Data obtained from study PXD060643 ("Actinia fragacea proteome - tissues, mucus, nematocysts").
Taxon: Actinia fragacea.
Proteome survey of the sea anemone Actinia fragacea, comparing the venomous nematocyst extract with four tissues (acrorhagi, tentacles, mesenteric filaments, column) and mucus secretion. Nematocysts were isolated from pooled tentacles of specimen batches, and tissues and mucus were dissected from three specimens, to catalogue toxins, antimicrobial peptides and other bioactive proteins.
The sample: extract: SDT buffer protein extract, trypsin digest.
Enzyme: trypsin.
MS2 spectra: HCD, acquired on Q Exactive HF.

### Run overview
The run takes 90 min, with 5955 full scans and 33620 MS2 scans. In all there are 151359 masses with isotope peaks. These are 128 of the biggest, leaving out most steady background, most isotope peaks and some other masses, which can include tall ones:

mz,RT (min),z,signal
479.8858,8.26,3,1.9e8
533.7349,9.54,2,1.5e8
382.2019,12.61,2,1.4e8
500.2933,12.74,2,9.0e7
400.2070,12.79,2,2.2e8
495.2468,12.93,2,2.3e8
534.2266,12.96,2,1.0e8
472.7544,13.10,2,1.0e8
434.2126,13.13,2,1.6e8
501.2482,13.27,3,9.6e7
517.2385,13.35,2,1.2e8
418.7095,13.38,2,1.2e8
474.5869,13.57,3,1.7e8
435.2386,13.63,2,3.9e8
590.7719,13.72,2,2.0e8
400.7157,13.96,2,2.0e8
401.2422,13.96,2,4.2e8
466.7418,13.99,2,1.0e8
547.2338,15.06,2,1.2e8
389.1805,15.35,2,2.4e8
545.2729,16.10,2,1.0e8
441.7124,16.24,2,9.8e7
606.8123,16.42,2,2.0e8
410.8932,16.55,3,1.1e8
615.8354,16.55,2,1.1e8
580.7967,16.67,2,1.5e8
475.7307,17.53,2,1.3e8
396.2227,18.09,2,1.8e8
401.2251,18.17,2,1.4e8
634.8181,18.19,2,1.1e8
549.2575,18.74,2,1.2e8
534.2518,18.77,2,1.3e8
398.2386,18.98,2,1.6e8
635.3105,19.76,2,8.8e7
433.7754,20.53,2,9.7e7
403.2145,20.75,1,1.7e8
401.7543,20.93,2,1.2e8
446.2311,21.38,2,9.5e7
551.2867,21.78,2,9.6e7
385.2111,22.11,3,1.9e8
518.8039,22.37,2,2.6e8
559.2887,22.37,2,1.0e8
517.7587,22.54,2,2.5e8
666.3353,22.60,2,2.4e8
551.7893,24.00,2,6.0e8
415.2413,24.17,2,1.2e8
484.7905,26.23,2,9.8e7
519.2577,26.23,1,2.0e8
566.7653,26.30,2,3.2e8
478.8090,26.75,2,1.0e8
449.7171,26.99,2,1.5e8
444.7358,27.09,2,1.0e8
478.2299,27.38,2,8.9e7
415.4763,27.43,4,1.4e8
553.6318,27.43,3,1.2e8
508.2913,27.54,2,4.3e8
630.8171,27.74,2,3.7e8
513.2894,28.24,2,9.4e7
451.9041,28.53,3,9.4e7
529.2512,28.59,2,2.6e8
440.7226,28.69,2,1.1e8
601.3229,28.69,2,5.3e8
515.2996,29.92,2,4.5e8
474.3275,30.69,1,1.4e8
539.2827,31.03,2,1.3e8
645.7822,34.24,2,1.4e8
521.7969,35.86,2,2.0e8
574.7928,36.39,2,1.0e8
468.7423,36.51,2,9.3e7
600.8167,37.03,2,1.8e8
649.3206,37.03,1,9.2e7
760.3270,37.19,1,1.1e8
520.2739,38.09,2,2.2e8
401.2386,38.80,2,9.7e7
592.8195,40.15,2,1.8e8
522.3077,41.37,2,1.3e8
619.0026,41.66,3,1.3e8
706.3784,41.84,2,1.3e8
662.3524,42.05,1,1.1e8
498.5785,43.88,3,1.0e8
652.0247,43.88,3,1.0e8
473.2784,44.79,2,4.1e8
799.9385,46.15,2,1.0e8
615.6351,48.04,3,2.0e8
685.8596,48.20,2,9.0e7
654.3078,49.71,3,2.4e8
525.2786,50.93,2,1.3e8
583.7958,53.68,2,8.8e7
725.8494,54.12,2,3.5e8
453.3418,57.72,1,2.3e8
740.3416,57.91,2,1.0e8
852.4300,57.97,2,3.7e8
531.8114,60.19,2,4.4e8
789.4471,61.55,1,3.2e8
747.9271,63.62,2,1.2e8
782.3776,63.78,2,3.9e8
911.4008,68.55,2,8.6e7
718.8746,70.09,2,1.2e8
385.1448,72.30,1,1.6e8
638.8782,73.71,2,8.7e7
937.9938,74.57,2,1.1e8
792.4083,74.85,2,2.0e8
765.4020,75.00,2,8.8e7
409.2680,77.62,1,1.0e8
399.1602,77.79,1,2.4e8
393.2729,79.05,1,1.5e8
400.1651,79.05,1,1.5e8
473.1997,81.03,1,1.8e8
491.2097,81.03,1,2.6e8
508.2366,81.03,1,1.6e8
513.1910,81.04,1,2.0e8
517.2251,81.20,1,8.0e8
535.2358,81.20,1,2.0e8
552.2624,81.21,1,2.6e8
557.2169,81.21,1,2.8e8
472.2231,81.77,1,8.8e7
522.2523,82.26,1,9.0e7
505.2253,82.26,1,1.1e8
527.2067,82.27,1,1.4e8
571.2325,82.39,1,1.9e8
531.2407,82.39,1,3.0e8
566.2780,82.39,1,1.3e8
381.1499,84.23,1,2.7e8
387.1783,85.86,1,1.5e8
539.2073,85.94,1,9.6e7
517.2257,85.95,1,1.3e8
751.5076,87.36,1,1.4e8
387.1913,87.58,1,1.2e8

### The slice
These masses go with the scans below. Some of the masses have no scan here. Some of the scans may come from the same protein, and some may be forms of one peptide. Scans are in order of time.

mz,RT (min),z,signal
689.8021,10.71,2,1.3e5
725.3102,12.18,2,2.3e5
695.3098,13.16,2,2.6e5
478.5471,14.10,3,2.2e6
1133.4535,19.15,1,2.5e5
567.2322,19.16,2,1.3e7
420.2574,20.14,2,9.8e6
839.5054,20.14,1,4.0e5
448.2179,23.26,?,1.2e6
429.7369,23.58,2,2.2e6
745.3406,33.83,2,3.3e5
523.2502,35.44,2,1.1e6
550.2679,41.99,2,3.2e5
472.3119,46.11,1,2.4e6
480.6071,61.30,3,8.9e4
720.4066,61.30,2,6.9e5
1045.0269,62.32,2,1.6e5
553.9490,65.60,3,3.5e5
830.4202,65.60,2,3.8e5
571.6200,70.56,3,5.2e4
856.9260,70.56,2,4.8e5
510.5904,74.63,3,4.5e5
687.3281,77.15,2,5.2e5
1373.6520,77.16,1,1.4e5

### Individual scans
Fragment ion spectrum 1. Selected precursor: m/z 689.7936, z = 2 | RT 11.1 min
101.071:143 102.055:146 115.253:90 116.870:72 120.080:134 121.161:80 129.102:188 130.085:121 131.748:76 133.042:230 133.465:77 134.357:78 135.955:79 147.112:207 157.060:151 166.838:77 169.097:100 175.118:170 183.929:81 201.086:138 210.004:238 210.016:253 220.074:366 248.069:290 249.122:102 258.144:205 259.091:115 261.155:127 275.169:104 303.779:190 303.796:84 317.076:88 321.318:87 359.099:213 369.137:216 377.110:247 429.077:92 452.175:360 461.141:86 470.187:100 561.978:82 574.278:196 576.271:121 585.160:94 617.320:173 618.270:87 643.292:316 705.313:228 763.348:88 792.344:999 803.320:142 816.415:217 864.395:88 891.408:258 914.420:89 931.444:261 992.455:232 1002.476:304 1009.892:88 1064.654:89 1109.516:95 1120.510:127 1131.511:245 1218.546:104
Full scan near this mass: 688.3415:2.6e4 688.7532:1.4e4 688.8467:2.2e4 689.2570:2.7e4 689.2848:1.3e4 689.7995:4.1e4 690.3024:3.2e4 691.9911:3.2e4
Annotated peaks: immonium Q at 101.07, immonium E at 102.06, y1-H2O at 129.10, y1-NH3 at 130.09, a1 at 133.04, y1 at 147.11, a2 at 220.07, b2 at 248.07, y2-NH3 at 258.14, y2 at 275.17, b3-H2O at 359.10, b3 at 377.11, y5 at 617.32, y7 at 816.42, y8-NH3 at 914.42, y8 at 931.44, y9 at 1002.48, y10 at 1131.51, y11 at 1218.55
Likeliest peptide: C[+57.0215]SEADQANEVQK 0.99

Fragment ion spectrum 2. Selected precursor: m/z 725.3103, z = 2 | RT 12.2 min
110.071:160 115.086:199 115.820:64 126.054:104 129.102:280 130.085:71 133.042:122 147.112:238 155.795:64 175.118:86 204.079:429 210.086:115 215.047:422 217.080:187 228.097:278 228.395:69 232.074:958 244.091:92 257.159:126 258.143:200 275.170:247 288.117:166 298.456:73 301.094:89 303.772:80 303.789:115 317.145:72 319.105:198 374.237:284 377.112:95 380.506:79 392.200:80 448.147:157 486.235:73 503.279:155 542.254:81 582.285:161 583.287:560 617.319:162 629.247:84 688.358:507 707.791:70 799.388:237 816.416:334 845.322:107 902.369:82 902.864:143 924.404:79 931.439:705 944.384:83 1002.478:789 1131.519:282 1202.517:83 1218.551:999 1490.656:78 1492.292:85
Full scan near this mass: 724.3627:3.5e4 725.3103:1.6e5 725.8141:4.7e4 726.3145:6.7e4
Against scan 1, this peptide measures about 71.03 Da heavier. Recurring here: scan 1's y1, y2, y5, y7, y8, y9, y10 and y11. Shifted by that mass: scan 1's b2 to 319.11 (b3 here), b3 to 448.15 (b4 here).
Annotated peaks: y1-H2O at 129.10, y1-NH3 at 130.09, immonium C(cam) at 133.04, y1 at 147.11, a2 at 204.08, int(SE) at 217.08, b2 at 232.07, int(DQ) at 244.09, y2-H2O at 257.16, y2-NH3 at 258.14, y2 at 275.17, int(SEA) at 288.12, b3-H2O at 301.09, b3 at 319.11, y3 at 374.24, int(C[+57.0215]SE) at 377.11, b4 at 448.15, y4 at 503.28, y5 at 617.32, y6 at 688.36, y7-NH3 at 799.39, y7 at 816.42, y8 at 931.44, y9 at 1002.48, y10 at 1131.52, y11 at 1218.55
Likeliest peptide: AC[+57.0215]SEADQANEVQK 0.90

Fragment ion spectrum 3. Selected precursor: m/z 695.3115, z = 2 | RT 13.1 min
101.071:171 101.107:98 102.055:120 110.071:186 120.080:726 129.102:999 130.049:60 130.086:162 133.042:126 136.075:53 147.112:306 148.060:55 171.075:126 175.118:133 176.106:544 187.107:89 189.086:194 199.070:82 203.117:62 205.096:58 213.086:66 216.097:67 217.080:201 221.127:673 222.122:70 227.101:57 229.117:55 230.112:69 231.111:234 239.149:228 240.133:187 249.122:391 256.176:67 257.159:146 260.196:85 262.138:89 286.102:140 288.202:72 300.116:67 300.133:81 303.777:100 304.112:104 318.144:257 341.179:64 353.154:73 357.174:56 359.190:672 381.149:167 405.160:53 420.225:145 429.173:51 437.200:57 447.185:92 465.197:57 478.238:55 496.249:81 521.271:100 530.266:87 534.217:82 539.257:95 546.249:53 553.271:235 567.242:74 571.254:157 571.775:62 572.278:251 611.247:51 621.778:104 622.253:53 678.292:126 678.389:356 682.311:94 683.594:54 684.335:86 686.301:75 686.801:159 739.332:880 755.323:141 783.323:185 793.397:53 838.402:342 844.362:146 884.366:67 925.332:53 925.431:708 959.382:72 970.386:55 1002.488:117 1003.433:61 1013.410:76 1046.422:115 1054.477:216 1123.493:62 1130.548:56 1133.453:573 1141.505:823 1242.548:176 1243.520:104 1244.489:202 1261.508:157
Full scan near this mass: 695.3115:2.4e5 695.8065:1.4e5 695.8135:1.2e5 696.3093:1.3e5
Annotated peaks: immonium Q at 101.07, a1 at 101.11, y1-H2O at 129.10, y1-NH3 at 130.09, immonium C(cam) at 133.04, immonium Y at 136.08, y1 at 147.11, b2-H2O at 239.15, b2-NH3 at 240.13, b2 at 257.16, y2 at 260.20, y3 at 420.23, y4 at 521.27, b5 at 546.25, b10++ at 622.25, y5 at 684.34, prec-H2O++ at 686.30, y6 at 844.36, y7 at 959.38, b8 at 970.39, y8 at 1046.42, y9 at 1133.45, y10-NH3 at 1244.49, y10 at 1261.51
Likeliest peptide: KQSSDC[+57.0215]YTC[+57.0215]LK 0.99

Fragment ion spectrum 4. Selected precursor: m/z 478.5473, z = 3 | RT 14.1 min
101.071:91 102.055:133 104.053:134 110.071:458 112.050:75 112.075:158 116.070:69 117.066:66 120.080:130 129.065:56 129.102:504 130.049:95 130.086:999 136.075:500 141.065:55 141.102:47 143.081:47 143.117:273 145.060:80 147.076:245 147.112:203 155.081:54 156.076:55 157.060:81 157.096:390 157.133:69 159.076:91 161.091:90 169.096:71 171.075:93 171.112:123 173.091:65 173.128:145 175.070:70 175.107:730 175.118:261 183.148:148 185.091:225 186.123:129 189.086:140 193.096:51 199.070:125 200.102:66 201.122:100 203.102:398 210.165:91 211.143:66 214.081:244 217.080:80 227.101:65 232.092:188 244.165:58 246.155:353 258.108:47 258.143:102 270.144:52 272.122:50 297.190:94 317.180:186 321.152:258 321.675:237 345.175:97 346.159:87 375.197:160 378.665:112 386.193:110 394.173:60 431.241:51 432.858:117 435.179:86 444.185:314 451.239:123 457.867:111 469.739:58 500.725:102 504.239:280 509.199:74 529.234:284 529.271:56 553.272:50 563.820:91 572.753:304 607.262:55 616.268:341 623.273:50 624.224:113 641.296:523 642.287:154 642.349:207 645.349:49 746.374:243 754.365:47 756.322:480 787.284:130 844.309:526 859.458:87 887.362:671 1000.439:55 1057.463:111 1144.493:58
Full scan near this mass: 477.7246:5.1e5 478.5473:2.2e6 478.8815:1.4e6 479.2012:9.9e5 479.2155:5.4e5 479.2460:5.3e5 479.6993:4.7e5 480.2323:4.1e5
Annotated peaks: immonium E at 102.06, immonium M at 104.05, immonium H at 110.07, int(SG-CO) at 117.07, int(GI-CO) at 143.12, int(SG) at 145.06, int(SS-CO) at 147.08, int(SS-H2O) at 157.06, int(TS-CO) at 161.09, int(TS-H2O) at 171.08, int(GI) at 171.11, int(SS) at 175.07, a2 at 175.11, y1 at 175.12, b2-H2O at 185.09, int(TS) at 189.09, b2 at 203.10, int(SSG-H2O) at 214.08, int(SSG) at 232.09, y2 at 246.16, int(SGI) at 258.14, b3-H2O at 272.12, y5++ at 321.15, int(SSGI) at 345.18, y3 at 375.20, y6++ at 378.67, y7-H2O++ at 435.18, y7++ at 444.19, y8++ at 500.73, y4 at 504.24, y9++ at 529.23, y10++ at 572.75, y11-H2O++ at 607.26, y11++ at 616.27, y5 at 641.30, y6 at 756.32, y7 at 887.36, y8 at 1000.44, y9 at 1057.46, y10 at 1144.49
Likeliest peptide: TTSSGIMDHEEAR 0.99

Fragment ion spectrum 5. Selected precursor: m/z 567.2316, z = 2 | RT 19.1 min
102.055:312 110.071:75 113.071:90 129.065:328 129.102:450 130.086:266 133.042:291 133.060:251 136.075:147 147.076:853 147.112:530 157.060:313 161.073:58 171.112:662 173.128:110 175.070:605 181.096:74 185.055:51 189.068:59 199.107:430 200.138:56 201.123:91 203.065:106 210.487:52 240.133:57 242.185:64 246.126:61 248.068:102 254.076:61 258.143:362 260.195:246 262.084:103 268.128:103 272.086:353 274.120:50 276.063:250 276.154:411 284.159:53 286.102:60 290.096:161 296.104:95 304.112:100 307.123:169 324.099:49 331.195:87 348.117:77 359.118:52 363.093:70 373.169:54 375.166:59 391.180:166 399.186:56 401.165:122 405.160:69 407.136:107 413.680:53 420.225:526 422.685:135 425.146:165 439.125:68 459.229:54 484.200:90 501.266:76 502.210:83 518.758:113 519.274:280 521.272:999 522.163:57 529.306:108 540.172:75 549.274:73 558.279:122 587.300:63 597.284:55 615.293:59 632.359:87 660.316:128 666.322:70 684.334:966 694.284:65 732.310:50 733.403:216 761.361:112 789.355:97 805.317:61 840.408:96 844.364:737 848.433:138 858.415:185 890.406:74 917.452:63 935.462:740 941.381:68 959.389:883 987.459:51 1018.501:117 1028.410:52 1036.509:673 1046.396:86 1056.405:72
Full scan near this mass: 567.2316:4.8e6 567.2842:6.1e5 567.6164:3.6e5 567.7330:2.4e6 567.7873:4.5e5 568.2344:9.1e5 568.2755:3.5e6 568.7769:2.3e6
Relative to scan 3, this peptide measures about 256.16 Da lighter. Shared peaks include that scan's y1, y2, y3, y4, y5, y6 and y7. Moved by the same mass: that scan's b5 to 290.10 (b3 here).
Annotated peaks: y1-H2O at 129.10, y1-NH3 at 130.09, immonium C(cam) at 133.04, immonium Y at 136.08, a2 at 147.08, y1 at 147.11, b2-H2O at 157.06, b2 at 175.07, int(SD-H2O) at 185.06, int(SD) at 203.07, y2-H2O at 242.19, int(C[+57.0215]L-CO) at 246.13, int(DC[+57.0215]-CO) at 248.07, y2 at 260.20, int(TC[+57.0215]) at 262.08, b3-H2O at 272.09, int(C[+57.0215]L) at 274.12, int(DC[+57.0215]) at 276.06, b3 at 290.10, int(C[+57.0215]Y-CO) at 296.10, int(C[+57.0215]Y) at 324.10, int(SDC[+57.0215]) at 363.09, int(TC[+57.0215]L) at 375.17, int(C[+57.0215]YT-H2O) at 407.14, y6-H2O++ at 413.68, y3 at 420.23, y6++ at 422.69, int(C[+57.0215]YT) at 425.15, int(DC[+57.0215]Y) at 439.13, y4 at 521.27, int(DC[+57.0215]YT) at 540.17, y5-H2O at 666.32, y5 at 684.33, y6 at 844.36, y7-H2O at 941.38, y7 at 959.39, y8-H2O at 1028.41
Likeliest peptide: SSDC[+57.0215]YTC[+57.0215]LK 0.99

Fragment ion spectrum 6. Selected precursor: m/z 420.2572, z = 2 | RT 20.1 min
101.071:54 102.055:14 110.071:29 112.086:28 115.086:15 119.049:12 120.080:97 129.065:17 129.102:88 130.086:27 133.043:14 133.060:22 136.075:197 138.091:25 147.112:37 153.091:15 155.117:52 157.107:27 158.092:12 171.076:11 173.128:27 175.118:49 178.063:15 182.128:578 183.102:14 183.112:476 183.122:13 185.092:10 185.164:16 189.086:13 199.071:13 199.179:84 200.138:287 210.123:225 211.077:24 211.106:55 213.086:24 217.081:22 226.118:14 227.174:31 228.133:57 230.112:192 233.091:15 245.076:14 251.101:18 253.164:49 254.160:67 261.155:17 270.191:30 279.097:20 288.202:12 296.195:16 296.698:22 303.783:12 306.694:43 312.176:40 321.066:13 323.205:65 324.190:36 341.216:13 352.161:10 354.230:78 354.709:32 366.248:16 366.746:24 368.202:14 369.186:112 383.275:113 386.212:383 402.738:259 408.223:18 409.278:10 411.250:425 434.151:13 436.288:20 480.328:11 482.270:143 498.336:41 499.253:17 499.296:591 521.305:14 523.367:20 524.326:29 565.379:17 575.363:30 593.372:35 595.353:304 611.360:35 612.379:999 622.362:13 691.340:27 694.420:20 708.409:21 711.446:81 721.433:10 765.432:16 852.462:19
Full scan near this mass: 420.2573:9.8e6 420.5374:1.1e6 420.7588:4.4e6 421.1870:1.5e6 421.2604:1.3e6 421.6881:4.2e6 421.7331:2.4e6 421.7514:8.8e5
Annotated peaks: a1 at 101.07, immonium R-NH3 at 112.09, y1 at 133.06, int(LI-CO) at 199.18, a2 at 200.14, b2-H2O at 210.12, b2-NH3 at 211.11, y2-NH3 at 213.09, int(LI) at 227.17, b2 at 228.13, y2 at 230.11, int(RP) at 254.16, int(IR) at 270.19, b5-H2O++ at 296.70, y5++ at 306.69, b3-H2O at 323.21, b3-NH3 at 324.19, b3 at 341.22, b6++ at 354.23, y3-H2O at 368.20, y3-NH3 at 369.19, int(LIR) at 383.28, y3 at 386.21, prec-H2O++ at 411.25, b4-H2O at 436.29, int(LIRP) at 480.33, y4-NH3 at 482.27, y4 at 499.30, b5-NH3 at 593.37, y5-NH3 at 595.35, y5 at 612.38, y6-NH3 at 694.42, y6 at 711.45
Likeliest peptide: QVLIRPN 0.99

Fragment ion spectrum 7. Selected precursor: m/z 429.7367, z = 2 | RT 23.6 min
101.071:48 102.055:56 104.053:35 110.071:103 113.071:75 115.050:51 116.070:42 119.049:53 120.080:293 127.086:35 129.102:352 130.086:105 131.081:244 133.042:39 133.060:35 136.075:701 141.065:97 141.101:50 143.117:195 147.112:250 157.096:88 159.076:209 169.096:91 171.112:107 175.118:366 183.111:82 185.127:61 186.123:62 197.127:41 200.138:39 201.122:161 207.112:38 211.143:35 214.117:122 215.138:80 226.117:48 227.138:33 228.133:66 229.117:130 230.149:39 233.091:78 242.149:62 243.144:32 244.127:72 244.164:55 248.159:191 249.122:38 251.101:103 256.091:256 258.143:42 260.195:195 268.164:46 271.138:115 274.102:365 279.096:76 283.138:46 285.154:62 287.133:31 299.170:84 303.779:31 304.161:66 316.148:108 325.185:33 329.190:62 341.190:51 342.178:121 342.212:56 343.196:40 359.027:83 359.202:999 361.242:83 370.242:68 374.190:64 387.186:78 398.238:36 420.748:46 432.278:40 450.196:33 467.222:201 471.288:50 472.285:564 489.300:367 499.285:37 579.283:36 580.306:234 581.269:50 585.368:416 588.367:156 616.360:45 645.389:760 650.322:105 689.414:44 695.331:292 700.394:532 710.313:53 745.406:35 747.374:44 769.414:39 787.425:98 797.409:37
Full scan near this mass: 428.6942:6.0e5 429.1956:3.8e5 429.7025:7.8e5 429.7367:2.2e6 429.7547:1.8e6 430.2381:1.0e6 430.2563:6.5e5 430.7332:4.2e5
Annotated peaks: a2 at 131.08, b2-H2O at 141.07, b2 at 159.08, y1 at 175.12, y4-NH3++ at 228.13, b3-H2O at 256.09, b3 at 274.10, int(SDL) at 316.15, y3-H2O at 341.19, y3-NH3 at 342.18, y3 at 359.20, b4 at 387.19, y4 at 472.29, y5 at 585.37, y6 at 700.39, y7-H2O at 769.41, y7 at 787.43
Likeliest peptide: ASDLLPSR 0.99

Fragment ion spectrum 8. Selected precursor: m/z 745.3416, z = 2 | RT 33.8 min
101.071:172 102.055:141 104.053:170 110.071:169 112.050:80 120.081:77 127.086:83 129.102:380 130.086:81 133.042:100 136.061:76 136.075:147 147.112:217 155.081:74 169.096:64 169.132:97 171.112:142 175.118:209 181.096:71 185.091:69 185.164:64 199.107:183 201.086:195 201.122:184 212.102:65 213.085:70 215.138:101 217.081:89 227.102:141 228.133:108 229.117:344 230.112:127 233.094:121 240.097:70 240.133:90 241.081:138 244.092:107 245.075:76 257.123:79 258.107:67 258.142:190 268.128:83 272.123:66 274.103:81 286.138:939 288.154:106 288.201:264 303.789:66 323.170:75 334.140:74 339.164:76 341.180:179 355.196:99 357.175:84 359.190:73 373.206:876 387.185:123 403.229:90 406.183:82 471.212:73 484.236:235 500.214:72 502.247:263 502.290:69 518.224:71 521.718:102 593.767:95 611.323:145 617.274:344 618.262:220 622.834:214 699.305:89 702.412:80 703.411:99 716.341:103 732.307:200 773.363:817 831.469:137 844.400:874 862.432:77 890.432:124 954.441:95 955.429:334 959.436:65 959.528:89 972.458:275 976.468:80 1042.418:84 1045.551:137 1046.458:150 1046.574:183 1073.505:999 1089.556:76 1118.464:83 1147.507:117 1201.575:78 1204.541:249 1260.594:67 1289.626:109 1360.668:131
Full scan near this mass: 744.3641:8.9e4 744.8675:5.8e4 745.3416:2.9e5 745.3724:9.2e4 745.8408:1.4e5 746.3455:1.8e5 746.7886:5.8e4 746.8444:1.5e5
Annotated peaks: immonium Q at 101.07, immonium E at 102.06, immonium M at 104.05, y1-H2O at 129.10, y1-NH3 at 130.09, y1 at 147.11, int(EP-CO) at 199.11, int(DL-CO) at 201.12, int(TQ-H2O) at 212.10, int(DE-CO) at 217.08, int(EP) at 227.10, int(AGV) at 228.13, int(DL) at 229.12, int(TQ) at 230.11, int(MT) at 233.09, int(DE) at 245.08, int(QAG) at 257.12, a3 at 258.14, b3-H2O at 268.13, int(GVD) at 272.12, b3 at 286.14, y3-H2O at 355.20, y3 at 373.21, y7++ at 387.19, y4-H2O at 484.24, b5-H2O at 500.21, y4 at 502.25, b5 at 518.22, y11-H2O++ at 593.77, y5 at 617.27, b7-H2O at 699.31, y6 at 716.34, y7 at 773.36, y8 at 844.40, y9-H2O at 954.44, y9-NH3 at 955.43, y9 at 972.46, y10 at 1073.51, y11 at 1204.54
Likeliest peptide: GDLMTQAGVDEPEK 0.99

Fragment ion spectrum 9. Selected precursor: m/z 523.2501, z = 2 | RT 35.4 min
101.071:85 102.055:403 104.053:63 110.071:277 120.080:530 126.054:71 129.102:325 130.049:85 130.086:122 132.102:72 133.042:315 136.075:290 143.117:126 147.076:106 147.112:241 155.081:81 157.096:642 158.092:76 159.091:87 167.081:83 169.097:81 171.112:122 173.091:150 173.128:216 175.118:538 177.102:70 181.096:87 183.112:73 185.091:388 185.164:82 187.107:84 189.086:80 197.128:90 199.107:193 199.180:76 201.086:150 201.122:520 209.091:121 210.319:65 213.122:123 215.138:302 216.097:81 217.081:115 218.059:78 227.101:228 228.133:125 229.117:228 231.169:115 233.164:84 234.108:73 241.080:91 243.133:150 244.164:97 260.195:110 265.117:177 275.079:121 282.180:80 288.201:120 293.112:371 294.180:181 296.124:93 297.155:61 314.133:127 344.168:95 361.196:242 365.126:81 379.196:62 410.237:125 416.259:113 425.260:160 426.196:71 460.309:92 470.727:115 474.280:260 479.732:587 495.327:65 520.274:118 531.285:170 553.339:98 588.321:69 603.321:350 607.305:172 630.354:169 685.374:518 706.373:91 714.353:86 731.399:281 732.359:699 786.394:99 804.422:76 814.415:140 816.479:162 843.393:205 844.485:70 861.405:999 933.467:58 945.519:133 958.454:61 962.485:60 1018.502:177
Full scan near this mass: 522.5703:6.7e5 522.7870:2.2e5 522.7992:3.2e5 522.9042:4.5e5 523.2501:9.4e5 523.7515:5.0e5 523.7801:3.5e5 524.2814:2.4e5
Annotated peaks: immonium E at 102.06, a2 at 157.10, y1-NH3 at 158.09, immonium W at 159.09, b2-H2O at 167.08, y1 at 175.12, b2 at 185.09, b3-H2O at 296.12, b3 at 314.13, y2-NH3 at 344.17, y2 at 361.20, y7-H2O++ at 470.73, y3 at 474.28, y7++ at 479.73, y4 at 603.32, y5-H2O at 714.35, y5 at 732.36, y6-H2O at 843.39, y6 at 861.41, y7 at 958.45
Likeliest peptide: SPEEELWR 0.99

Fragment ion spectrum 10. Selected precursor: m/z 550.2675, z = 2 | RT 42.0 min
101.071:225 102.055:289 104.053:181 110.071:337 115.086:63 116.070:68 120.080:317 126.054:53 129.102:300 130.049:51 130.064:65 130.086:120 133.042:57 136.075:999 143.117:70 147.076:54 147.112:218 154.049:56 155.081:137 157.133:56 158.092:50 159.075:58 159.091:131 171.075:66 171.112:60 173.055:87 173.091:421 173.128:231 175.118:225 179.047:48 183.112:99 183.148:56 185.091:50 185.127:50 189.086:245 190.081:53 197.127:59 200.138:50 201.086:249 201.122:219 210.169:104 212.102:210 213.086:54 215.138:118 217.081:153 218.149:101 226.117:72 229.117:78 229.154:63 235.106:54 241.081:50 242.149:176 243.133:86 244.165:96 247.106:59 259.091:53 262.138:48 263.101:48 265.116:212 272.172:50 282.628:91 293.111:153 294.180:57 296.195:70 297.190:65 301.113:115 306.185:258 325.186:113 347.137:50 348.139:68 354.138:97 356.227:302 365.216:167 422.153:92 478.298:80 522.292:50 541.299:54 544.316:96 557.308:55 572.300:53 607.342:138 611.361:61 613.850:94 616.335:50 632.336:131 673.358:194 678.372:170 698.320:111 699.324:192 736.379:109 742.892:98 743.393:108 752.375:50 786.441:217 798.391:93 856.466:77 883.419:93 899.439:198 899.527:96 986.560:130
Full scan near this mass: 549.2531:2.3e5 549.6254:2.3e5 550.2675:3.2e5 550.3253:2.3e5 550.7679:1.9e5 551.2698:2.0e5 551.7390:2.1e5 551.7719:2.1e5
Annotated peaks: immonium E at 102.06, immonium F at 120.08, y1-H2O at 129.10, y1-NH3 at 130.09, immonium Y at 136.08, y1 at 147.11, a2 at 173.09, y2-H2O at 200.14, b2 at 201.09, y2-NH3 at 201.12, y2 at 218.15, y3 at 365.22, int(EYE) at 422.15, y4 at 478.30, y5 at 607.34, y6 at 736.38, y7 at 899.44
Likeliest peptide: AEYEELFAK 0.99

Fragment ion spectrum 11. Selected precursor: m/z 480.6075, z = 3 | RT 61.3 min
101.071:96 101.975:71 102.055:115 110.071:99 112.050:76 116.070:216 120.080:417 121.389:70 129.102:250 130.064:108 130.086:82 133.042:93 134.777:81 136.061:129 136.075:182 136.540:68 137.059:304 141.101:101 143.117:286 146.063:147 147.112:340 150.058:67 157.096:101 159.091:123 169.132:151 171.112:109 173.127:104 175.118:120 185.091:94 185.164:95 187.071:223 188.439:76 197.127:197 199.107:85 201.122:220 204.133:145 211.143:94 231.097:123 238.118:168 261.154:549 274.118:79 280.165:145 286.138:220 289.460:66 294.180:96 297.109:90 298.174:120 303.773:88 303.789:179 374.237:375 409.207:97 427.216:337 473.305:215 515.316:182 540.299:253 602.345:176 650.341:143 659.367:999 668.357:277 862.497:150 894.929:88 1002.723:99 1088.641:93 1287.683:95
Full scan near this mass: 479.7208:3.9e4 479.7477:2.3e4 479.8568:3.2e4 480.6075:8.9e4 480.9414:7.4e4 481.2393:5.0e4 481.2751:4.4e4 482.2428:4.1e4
Annotated peaks: immonium E at 102.06, y1-H2O at 129.10, y1-NH3 at 130.09, int(GI-CO) at 143.12, y1 at 147.11, a2 at 169.13, int(GI) at 171.11, int(VT-CO) at 173.13, int(GE) at 187.07, b2 at 197.13, int(VT) at 201.12, y2 at 204.13, int(TE) at 231.10, y3 at 261.15, b3-H2O at 280.17, int(GEV) at 286.14, b3 at 298.17, y4 at 374.24, b4-H2O at 409.21, b4 at 427.22, y5 at 473.31, b5 at 540.30, y6 at 602.35, b7-H2O at 650.34, y7 at 659.37, b7 at 668.36
Likeliest peptide: PVTELAGIGEVLGGK 0.99

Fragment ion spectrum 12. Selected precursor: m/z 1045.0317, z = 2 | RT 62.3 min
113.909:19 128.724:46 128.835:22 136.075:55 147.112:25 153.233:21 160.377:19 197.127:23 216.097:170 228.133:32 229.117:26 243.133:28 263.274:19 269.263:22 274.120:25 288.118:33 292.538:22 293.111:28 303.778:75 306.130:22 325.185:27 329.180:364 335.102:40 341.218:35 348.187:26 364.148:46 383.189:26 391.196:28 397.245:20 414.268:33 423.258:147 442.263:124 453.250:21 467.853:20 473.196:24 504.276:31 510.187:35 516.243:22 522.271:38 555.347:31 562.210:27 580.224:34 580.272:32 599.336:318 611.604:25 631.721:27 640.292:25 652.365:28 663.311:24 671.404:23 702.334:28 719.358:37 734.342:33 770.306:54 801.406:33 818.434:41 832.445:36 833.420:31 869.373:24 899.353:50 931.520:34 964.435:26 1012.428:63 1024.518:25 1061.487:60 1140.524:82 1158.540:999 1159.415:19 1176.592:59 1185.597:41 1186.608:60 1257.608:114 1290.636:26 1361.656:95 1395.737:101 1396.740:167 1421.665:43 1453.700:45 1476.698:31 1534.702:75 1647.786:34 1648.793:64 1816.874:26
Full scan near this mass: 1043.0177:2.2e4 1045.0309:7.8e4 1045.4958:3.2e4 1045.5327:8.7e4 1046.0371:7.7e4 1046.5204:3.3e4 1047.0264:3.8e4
Annotated peaks: immonium Y at 136.08, y1 at 147.11, int(VP) at 197.13, b2 at 216.10, int(NL) at 228.13, int(EI) at 243.13, b3 at 329.18, int(NLI) at 341.22, int(INY) at 391.20, a4 at 414.27, b4 at 442.26, int(IINY) at 504.28, b5 at 555.35, b6-NH3 at 652.37, y6 at 719.36, b7 at 832.45, b8 at 931.52, y8 at 964.44, y9 at 1061.49, y10-H2O at 1140.52, y10 at 1158.54, y11 at 1257.61, y13 at 1534.70, y14 at 1647.79, y14 isotope at 1648.79
Likeliest peptide: TNLIINYVPPNMSQDEIK 0.99

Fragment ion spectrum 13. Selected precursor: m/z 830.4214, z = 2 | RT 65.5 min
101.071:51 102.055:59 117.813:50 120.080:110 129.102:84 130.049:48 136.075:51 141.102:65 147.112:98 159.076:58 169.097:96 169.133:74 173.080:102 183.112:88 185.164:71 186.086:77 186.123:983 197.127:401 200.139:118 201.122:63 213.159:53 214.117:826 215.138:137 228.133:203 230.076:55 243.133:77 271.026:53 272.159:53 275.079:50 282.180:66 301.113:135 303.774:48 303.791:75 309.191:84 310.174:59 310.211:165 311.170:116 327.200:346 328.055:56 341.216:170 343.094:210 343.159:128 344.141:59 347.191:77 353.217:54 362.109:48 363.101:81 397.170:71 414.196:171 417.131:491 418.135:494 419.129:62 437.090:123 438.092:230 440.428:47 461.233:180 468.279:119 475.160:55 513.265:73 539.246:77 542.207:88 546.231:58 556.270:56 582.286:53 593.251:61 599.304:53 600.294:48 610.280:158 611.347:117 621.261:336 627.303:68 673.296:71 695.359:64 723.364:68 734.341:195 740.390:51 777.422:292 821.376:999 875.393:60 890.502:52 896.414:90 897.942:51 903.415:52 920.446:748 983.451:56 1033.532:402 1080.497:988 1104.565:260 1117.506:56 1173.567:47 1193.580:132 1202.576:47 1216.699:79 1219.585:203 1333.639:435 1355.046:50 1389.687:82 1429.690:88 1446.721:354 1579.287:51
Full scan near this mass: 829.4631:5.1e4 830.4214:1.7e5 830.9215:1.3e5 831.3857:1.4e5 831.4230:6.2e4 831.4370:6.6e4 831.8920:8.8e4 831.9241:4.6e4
Annotated peaks: immonium E at 102.06, y1-H2O at 129.10, y1 at 147.11, int(SI-H2O) at 183.11, int(VL-CO) at 185.16, int(NA) at 186.09, a2 at 186.12, int(LN-CO) at 200.14, int(SI) at 201.12, int(VL) at 213.16, b2 at 214.12, int(LN) at 228.13, int(ND) at 230.08, int(C[+57.0215]N) at 275.08, int(NDA) at 301.11, b3-H2O at 309.19, b3-NH3 at 310.17, b3 at 327.20, int(LND) at 343.16, y3 at 347.19, int(LNDA) at 414.20, y4 at 461.23, int(C[+57.0215]NAE) at 475.16, b5-NH3 at 539.25, b5 at 556.27, b6-NH3 at 610.28, y5 at 621.26, b6 at 627.30, b7-NH3 at 723.36, y6 at 734.34, b7 at 740.39, y7 at 821.38, y8-NH3 at 903.42, y8 at 920.45, y9 at 1033.53, y10 at 1104.57, y11-NH3 at 1202.58, y11 at 1219.59, y12 at 1333.64, y13-NH3 at 1429.69, y13 at 1446.72
Likeliest peptide: NVLNDALVSIC[+57.0215]NAEK 0.99

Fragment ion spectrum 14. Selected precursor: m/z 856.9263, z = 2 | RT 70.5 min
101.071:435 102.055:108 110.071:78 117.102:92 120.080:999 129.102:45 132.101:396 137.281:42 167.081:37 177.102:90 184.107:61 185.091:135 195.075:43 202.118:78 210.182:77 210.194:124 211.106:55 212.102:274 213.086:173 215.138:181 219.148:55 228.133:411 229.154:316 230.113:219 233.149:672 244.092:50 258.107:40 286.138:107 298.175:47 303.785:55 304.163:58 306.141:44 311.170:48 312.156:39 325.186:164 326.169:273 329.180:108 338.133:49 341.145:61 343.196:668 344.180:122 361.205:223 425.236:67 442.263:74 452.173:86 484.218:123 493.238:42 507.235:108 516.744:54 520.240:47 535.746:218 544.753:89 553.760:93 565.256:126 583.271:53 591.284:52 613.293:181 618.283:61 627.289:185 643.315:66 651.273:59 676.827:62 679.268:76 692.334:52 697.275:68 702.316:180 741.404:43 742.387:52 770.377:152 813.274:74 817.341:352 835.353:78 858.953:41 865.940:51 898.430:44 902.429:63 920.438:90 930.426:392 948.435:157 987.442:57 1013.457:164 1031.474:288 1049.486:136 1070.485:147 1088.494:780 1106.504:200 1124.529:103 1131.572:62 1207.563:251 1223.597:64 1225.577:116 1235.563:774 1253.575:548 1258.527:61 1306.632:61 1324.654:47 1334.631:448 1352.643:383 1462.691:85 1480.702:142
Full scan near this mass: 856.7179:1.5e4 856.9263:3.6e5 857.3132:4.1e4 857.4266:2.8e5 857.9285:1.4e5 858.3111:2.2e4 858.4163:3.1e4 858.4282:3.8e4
Annotated peaks: immonium Q at 101.07, a1 at 102.06, immonium H at 110.07, immonium F at 120.08, y1 at 132.10, int(QT-CO) at 202.12, int(QT-H2O) at 212.10, y2-H2O at 215.14, int(NI) at 228.13, int(QT) at 230.11, y2 at 233.15, int(EN) at 244.09, int(GFV) at 304.16, int(TGF) at 306.14, int(VQT-H2O) at 311.17, int(VQT) at 329.18, b3-H2O at 338.13, int(PEN) at 341.15, y3-H2O at 343.20, y3-NH3 at 344.18, y3 at 361.21, y4-H2O at 442.26, b4-H2O at 452.17, b10-H2O++ at 544.75, b10++ at 553.76, b5-H2O at 565.26, b5 at 583.27, int(PENIH) at 591.28, b11-H2O++ at 618.28, b11++ at 627.29, b12++ at 676.83, b6-H2O at 702.32, b7-H2O at 817.34, b7 at 835.35, a8 at 920.44, b8-H2O at 930.43, b8 at 948.44, b9-H2O at 1031.47, b9 at 1049.49, b10-H2O at 1088.49, b10 at 1106.50, a11 at 1225.58, b11-H2O at 1235.56, b11 at 1253.58, a12 at 1324.65, b12-H2O at 1334.63, b12 at 1352.64, b13-H2O at 1462.69, b13 at 1480.70
Likeliest peptide: EPENIHDLTGFVQTL 0.99

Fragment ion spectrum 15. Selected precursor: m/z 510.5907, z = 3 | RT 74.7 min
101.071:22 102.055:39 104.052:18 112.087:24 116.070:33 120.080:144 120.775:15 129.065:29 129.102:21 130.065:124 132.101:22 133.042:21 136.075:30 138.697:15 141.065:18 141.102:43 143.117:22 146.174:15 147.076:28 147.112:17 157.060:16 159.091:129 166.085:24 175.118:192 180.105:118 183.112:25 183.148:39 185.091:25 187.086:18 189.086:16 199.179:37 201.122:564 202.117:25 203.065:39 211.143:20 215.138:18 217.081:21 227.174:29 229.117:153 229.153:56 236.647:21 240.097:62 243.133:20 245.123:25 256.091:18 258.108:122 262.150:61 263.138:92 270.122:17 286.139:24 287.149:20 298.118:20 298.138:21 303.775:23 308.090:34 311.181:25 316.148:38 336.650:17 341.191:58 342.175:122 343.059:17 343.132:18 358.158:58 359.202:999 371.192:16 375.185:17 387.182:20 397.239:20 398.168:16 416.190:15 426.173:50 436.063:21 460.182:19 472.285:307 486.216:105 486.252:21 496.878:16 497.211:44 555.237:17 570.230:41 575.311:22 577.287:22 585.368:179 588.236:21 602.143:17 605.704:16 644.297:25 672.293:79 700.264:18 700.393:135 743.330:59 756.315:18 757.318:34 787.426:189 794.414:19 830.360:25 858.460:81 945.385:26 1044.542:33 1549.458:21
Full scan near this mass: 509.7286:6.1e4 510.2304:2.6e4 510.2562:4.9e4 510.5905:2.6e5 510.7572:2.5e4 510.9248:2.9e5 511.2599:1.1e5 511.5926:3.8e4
Relative to scan 7, this peptide measures about 671.29 Da heavier. Recurring here: scan 7's y1, y3, y4, y5, y6 and y7. Moved by the same mass: that scan's b2 to 830.36 (b7 here), b3 to 945.39 (b8 here).
Annotated peaks: immonium Q at 101.07, immonium E at 102.06, immonium R-NH3 at 112.09, immonium W at 159.09, y1 at 175.12, y3++ at 180.11, int(LP-CO) at 183.15, int(PS) at 185.09, int(LL-CO) at 199.18, a2 at 201.12, int(SD) at 203.07, int(LP) at 211.14, int(IE-CO) at 215.14, int(LL) at 227.17, b2 at 229.12, y4++ at 236.65, int(EQ-H2O) at 240.10, int(IE) at 243.13, y2-NH3 at 245.12, int(EQ) at 258.11, y2 at 262.15, int(SDL-H2O) at 298.14, int(SDL) at 316.15, y3-H2O at 341.19, y3-NH3 at 342.18, b3 at 358.16, y3 at 359.20, int(IEQ) at 371.19, int(ASDL) at 387.18, int(WASD) at 460.18, y4 at 472.29, b4 at 486.22, y5 at 585.37, a5 at 644.30, b5 at 672.29, y6 at 700.39, b6 at 743.33, y7 at 787.43, b7 at 830.36, y8 at 858.46, b8 at 945.39, y9 at 1044.54
Likeliest peptide: DIEQWASDLLPSR 0.99

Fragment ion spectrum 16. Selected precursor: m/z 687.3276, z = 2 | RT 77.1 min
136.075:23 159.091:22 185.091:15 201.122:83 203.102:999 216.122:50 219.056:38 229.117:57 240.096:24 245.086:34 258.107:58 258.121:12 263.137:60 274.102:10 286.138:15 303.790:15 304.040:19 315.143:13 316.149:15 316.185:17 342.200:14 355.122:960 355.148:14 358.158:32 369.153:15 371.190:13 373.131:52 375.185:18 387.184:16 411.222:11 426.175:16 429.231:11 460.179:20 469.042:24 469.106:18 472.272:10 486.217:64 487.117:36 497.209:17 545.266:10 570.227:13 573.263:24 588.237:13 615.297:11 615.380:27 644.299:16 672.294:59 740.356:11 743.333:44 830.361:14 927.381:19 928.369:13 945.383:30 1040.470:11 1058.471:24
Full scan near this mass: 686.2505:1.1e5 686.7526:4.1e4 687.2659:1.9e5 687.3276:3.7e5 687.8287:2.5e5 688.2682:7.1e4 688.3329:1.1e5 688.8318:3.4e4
Against scan 15, the neutral mass is about 156.11 Da lighter. Recurring here: scan 15's b2, b3, b4, b5, b6, b7 and b8. Shifted by that mass: that scan's y4 to 316.19 (y3 here).
Annotated peaks: immonium W at 159.09, y2-H2O at 185.09, a2 at 201.12, y2 at 203.10, b2 at 229.12, int(EQ-H2O) at 240.10, int(EQ) at 258.11, int(WA) at 258.12, int(ASD) at 274.10, int(QW) at 315.14, int(SDL) at 316.15, y3 at 316.19, int(DLL) at 342.20, b3 at 358.16, int(IEQ) at 371.19, int(ASDL) at 387.18, int(SDLL) at 429.23, int(WASD) at 460.18, b4 at 486.22, a5 at 644.30, b5 at 672.29, b6 at 743.33, b7 at 830.36, b8-H2O at 927.38, b8-NH3 at 928.37, b8 at 945.38, b9-H2O at 1040.47, b9 at 1058.47
Likeliest peptide: DIEQWASDLLPS 0.99

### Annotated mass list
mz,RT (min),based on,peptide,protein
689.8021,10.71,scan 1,C[+57.0215]SEADQANEVQK,Uncharacterized protein LOC116303283 isoform X1 (A0A6P8IP50)
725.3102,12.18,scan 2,AC[+57.0215]SEADQANEVQK,Uncharacterized protein LOC116303283 isoform X1 (A0A6P8IP50)
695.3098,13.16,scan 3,KQSSDC[+57.0215]YTC[+57.0215]LK,Barrier-to-autointegration factor-like protein (A0A6P8HSL3)
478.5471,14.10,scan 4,TTSSGIMDHEEAR,40S ribosomal protein S15a-like (A0A6P8IRB2)
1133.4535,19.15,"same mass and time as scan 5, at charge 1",SSDC[+57.0215]YTC[+57.0215]LK,Barrier-to-autointegration factor-like protein (A0A6P8HSL3)
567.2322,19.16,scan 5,SSDC[+57.0215]YTC[+57.0215]LK,Barrier-to-autointegration factor-like protein (A0A6P8HSL3)
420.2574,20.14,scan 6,QVLIRPN,40S ribosomal protein S15a-like (A0A6P8IRB2)
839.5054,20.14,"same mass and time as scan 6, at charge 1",QVLIRPN,40S ribosomal protein S15a-like (A0A6P8IRB2)
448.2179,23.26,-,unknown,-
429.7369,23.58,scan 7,ASDLLPSR,40S ribosomal protein S15a-like (A0A6P8IRB2)
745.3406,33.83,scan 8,GDLMTQAGVDEPEK,Heat shock factor-binding protein 1 (A0A6P8ICN9)
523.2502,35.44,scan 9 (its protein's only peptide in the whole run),SPEEELWR,Calcium-transporting ATPase (A0A6P8IDH5) (rests on one peptide)
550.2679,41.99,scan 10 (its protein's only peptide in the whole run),AEYEELFAK,RNA guanine-N7 methyltransferase activating subunit-like (A0A6P8HE04) (rests on one peptide)
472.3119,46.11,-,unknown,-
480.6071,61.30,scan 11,PVTELAGIGEVLGGK,Barrier-to-autointegration factor-like protein (A0A6P8HSL3)
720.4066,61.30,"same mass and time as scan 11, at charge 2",PVTELAGIGEVLGGK,Barrier-to-autointegration factor-like protein (A0A6P8HSL3)
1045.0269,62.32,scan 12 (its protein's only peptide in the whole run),TNLIINYVPPNMSQDEIK,ELAV-like protein 1-B (A0A6P8IDN6) (rests on one peptide)
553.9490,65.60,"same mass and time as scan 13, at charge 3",NVLNDALVSIC[+57.0215]NAEK,40S ribosomal protein S15a-like (A0A6P8IRB2)
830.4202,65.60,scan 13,NVLNDALVSIC[+57.0215]NAEK,40S ribosomal protein S15a-like (A0A6P8IRB2)
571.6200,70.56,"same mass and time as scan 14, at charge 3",EPENIHDLTGFVQTL,Heat shock factor-binding protein 1 (A0A6P8ICN9)
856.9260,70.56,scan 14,EPENIHDLTGFVQTL,Heat shock factor-binding protein 1 (A0A6P8ICN9)
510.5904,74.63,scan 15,DIEQWASDLLPSR,40S ribosomal protein S15a-like (A0A6P8IRB2)
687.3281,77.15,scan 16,DIEQWASDLLPS,40S ribosomal protein S15a-like (A0A6P8IRB2)
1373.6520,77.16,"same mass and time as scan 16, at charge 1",DIEQWASDLLPS,40S ribosomal protein S15a-like (A0A6P8IRB2)

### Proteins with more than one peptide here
- Scans 1 and 2: 2 peptides of Uncharacterized protein LOC116303283 isoform X1 (LOC116303283, A0A6P8IP50, Actinia tenebrosa). These scans cover residues 27-39 of its 203 residues.
- Scans 3, 5 and 11: 3 peptides of Barrier-to-autointegration factor-like protein (LOC116294882, A0A6P8HSL3, Actinia tenebrosa). These scans cover residues 20-34 and 73-83 of its 90 residues.
- Scans 4, 6, 7, 13, 15 and 16: 6 peptides of 40S ribosomal protein S15a-like (LOC116303416, A0A6P8IRB2, Actinia tenebrosa). These scans cover residues 5-19, 24-30, 85-97 and 105-117 of its 130 residues.
- Scans 8 and 14: 2 peptides of Heat shock factor-binding protein 1 (LOC116299072, A0A6P8ICN9, Actinia tenebrosa). These scans cover residues 13-27 and 61-74 of its 74 residues.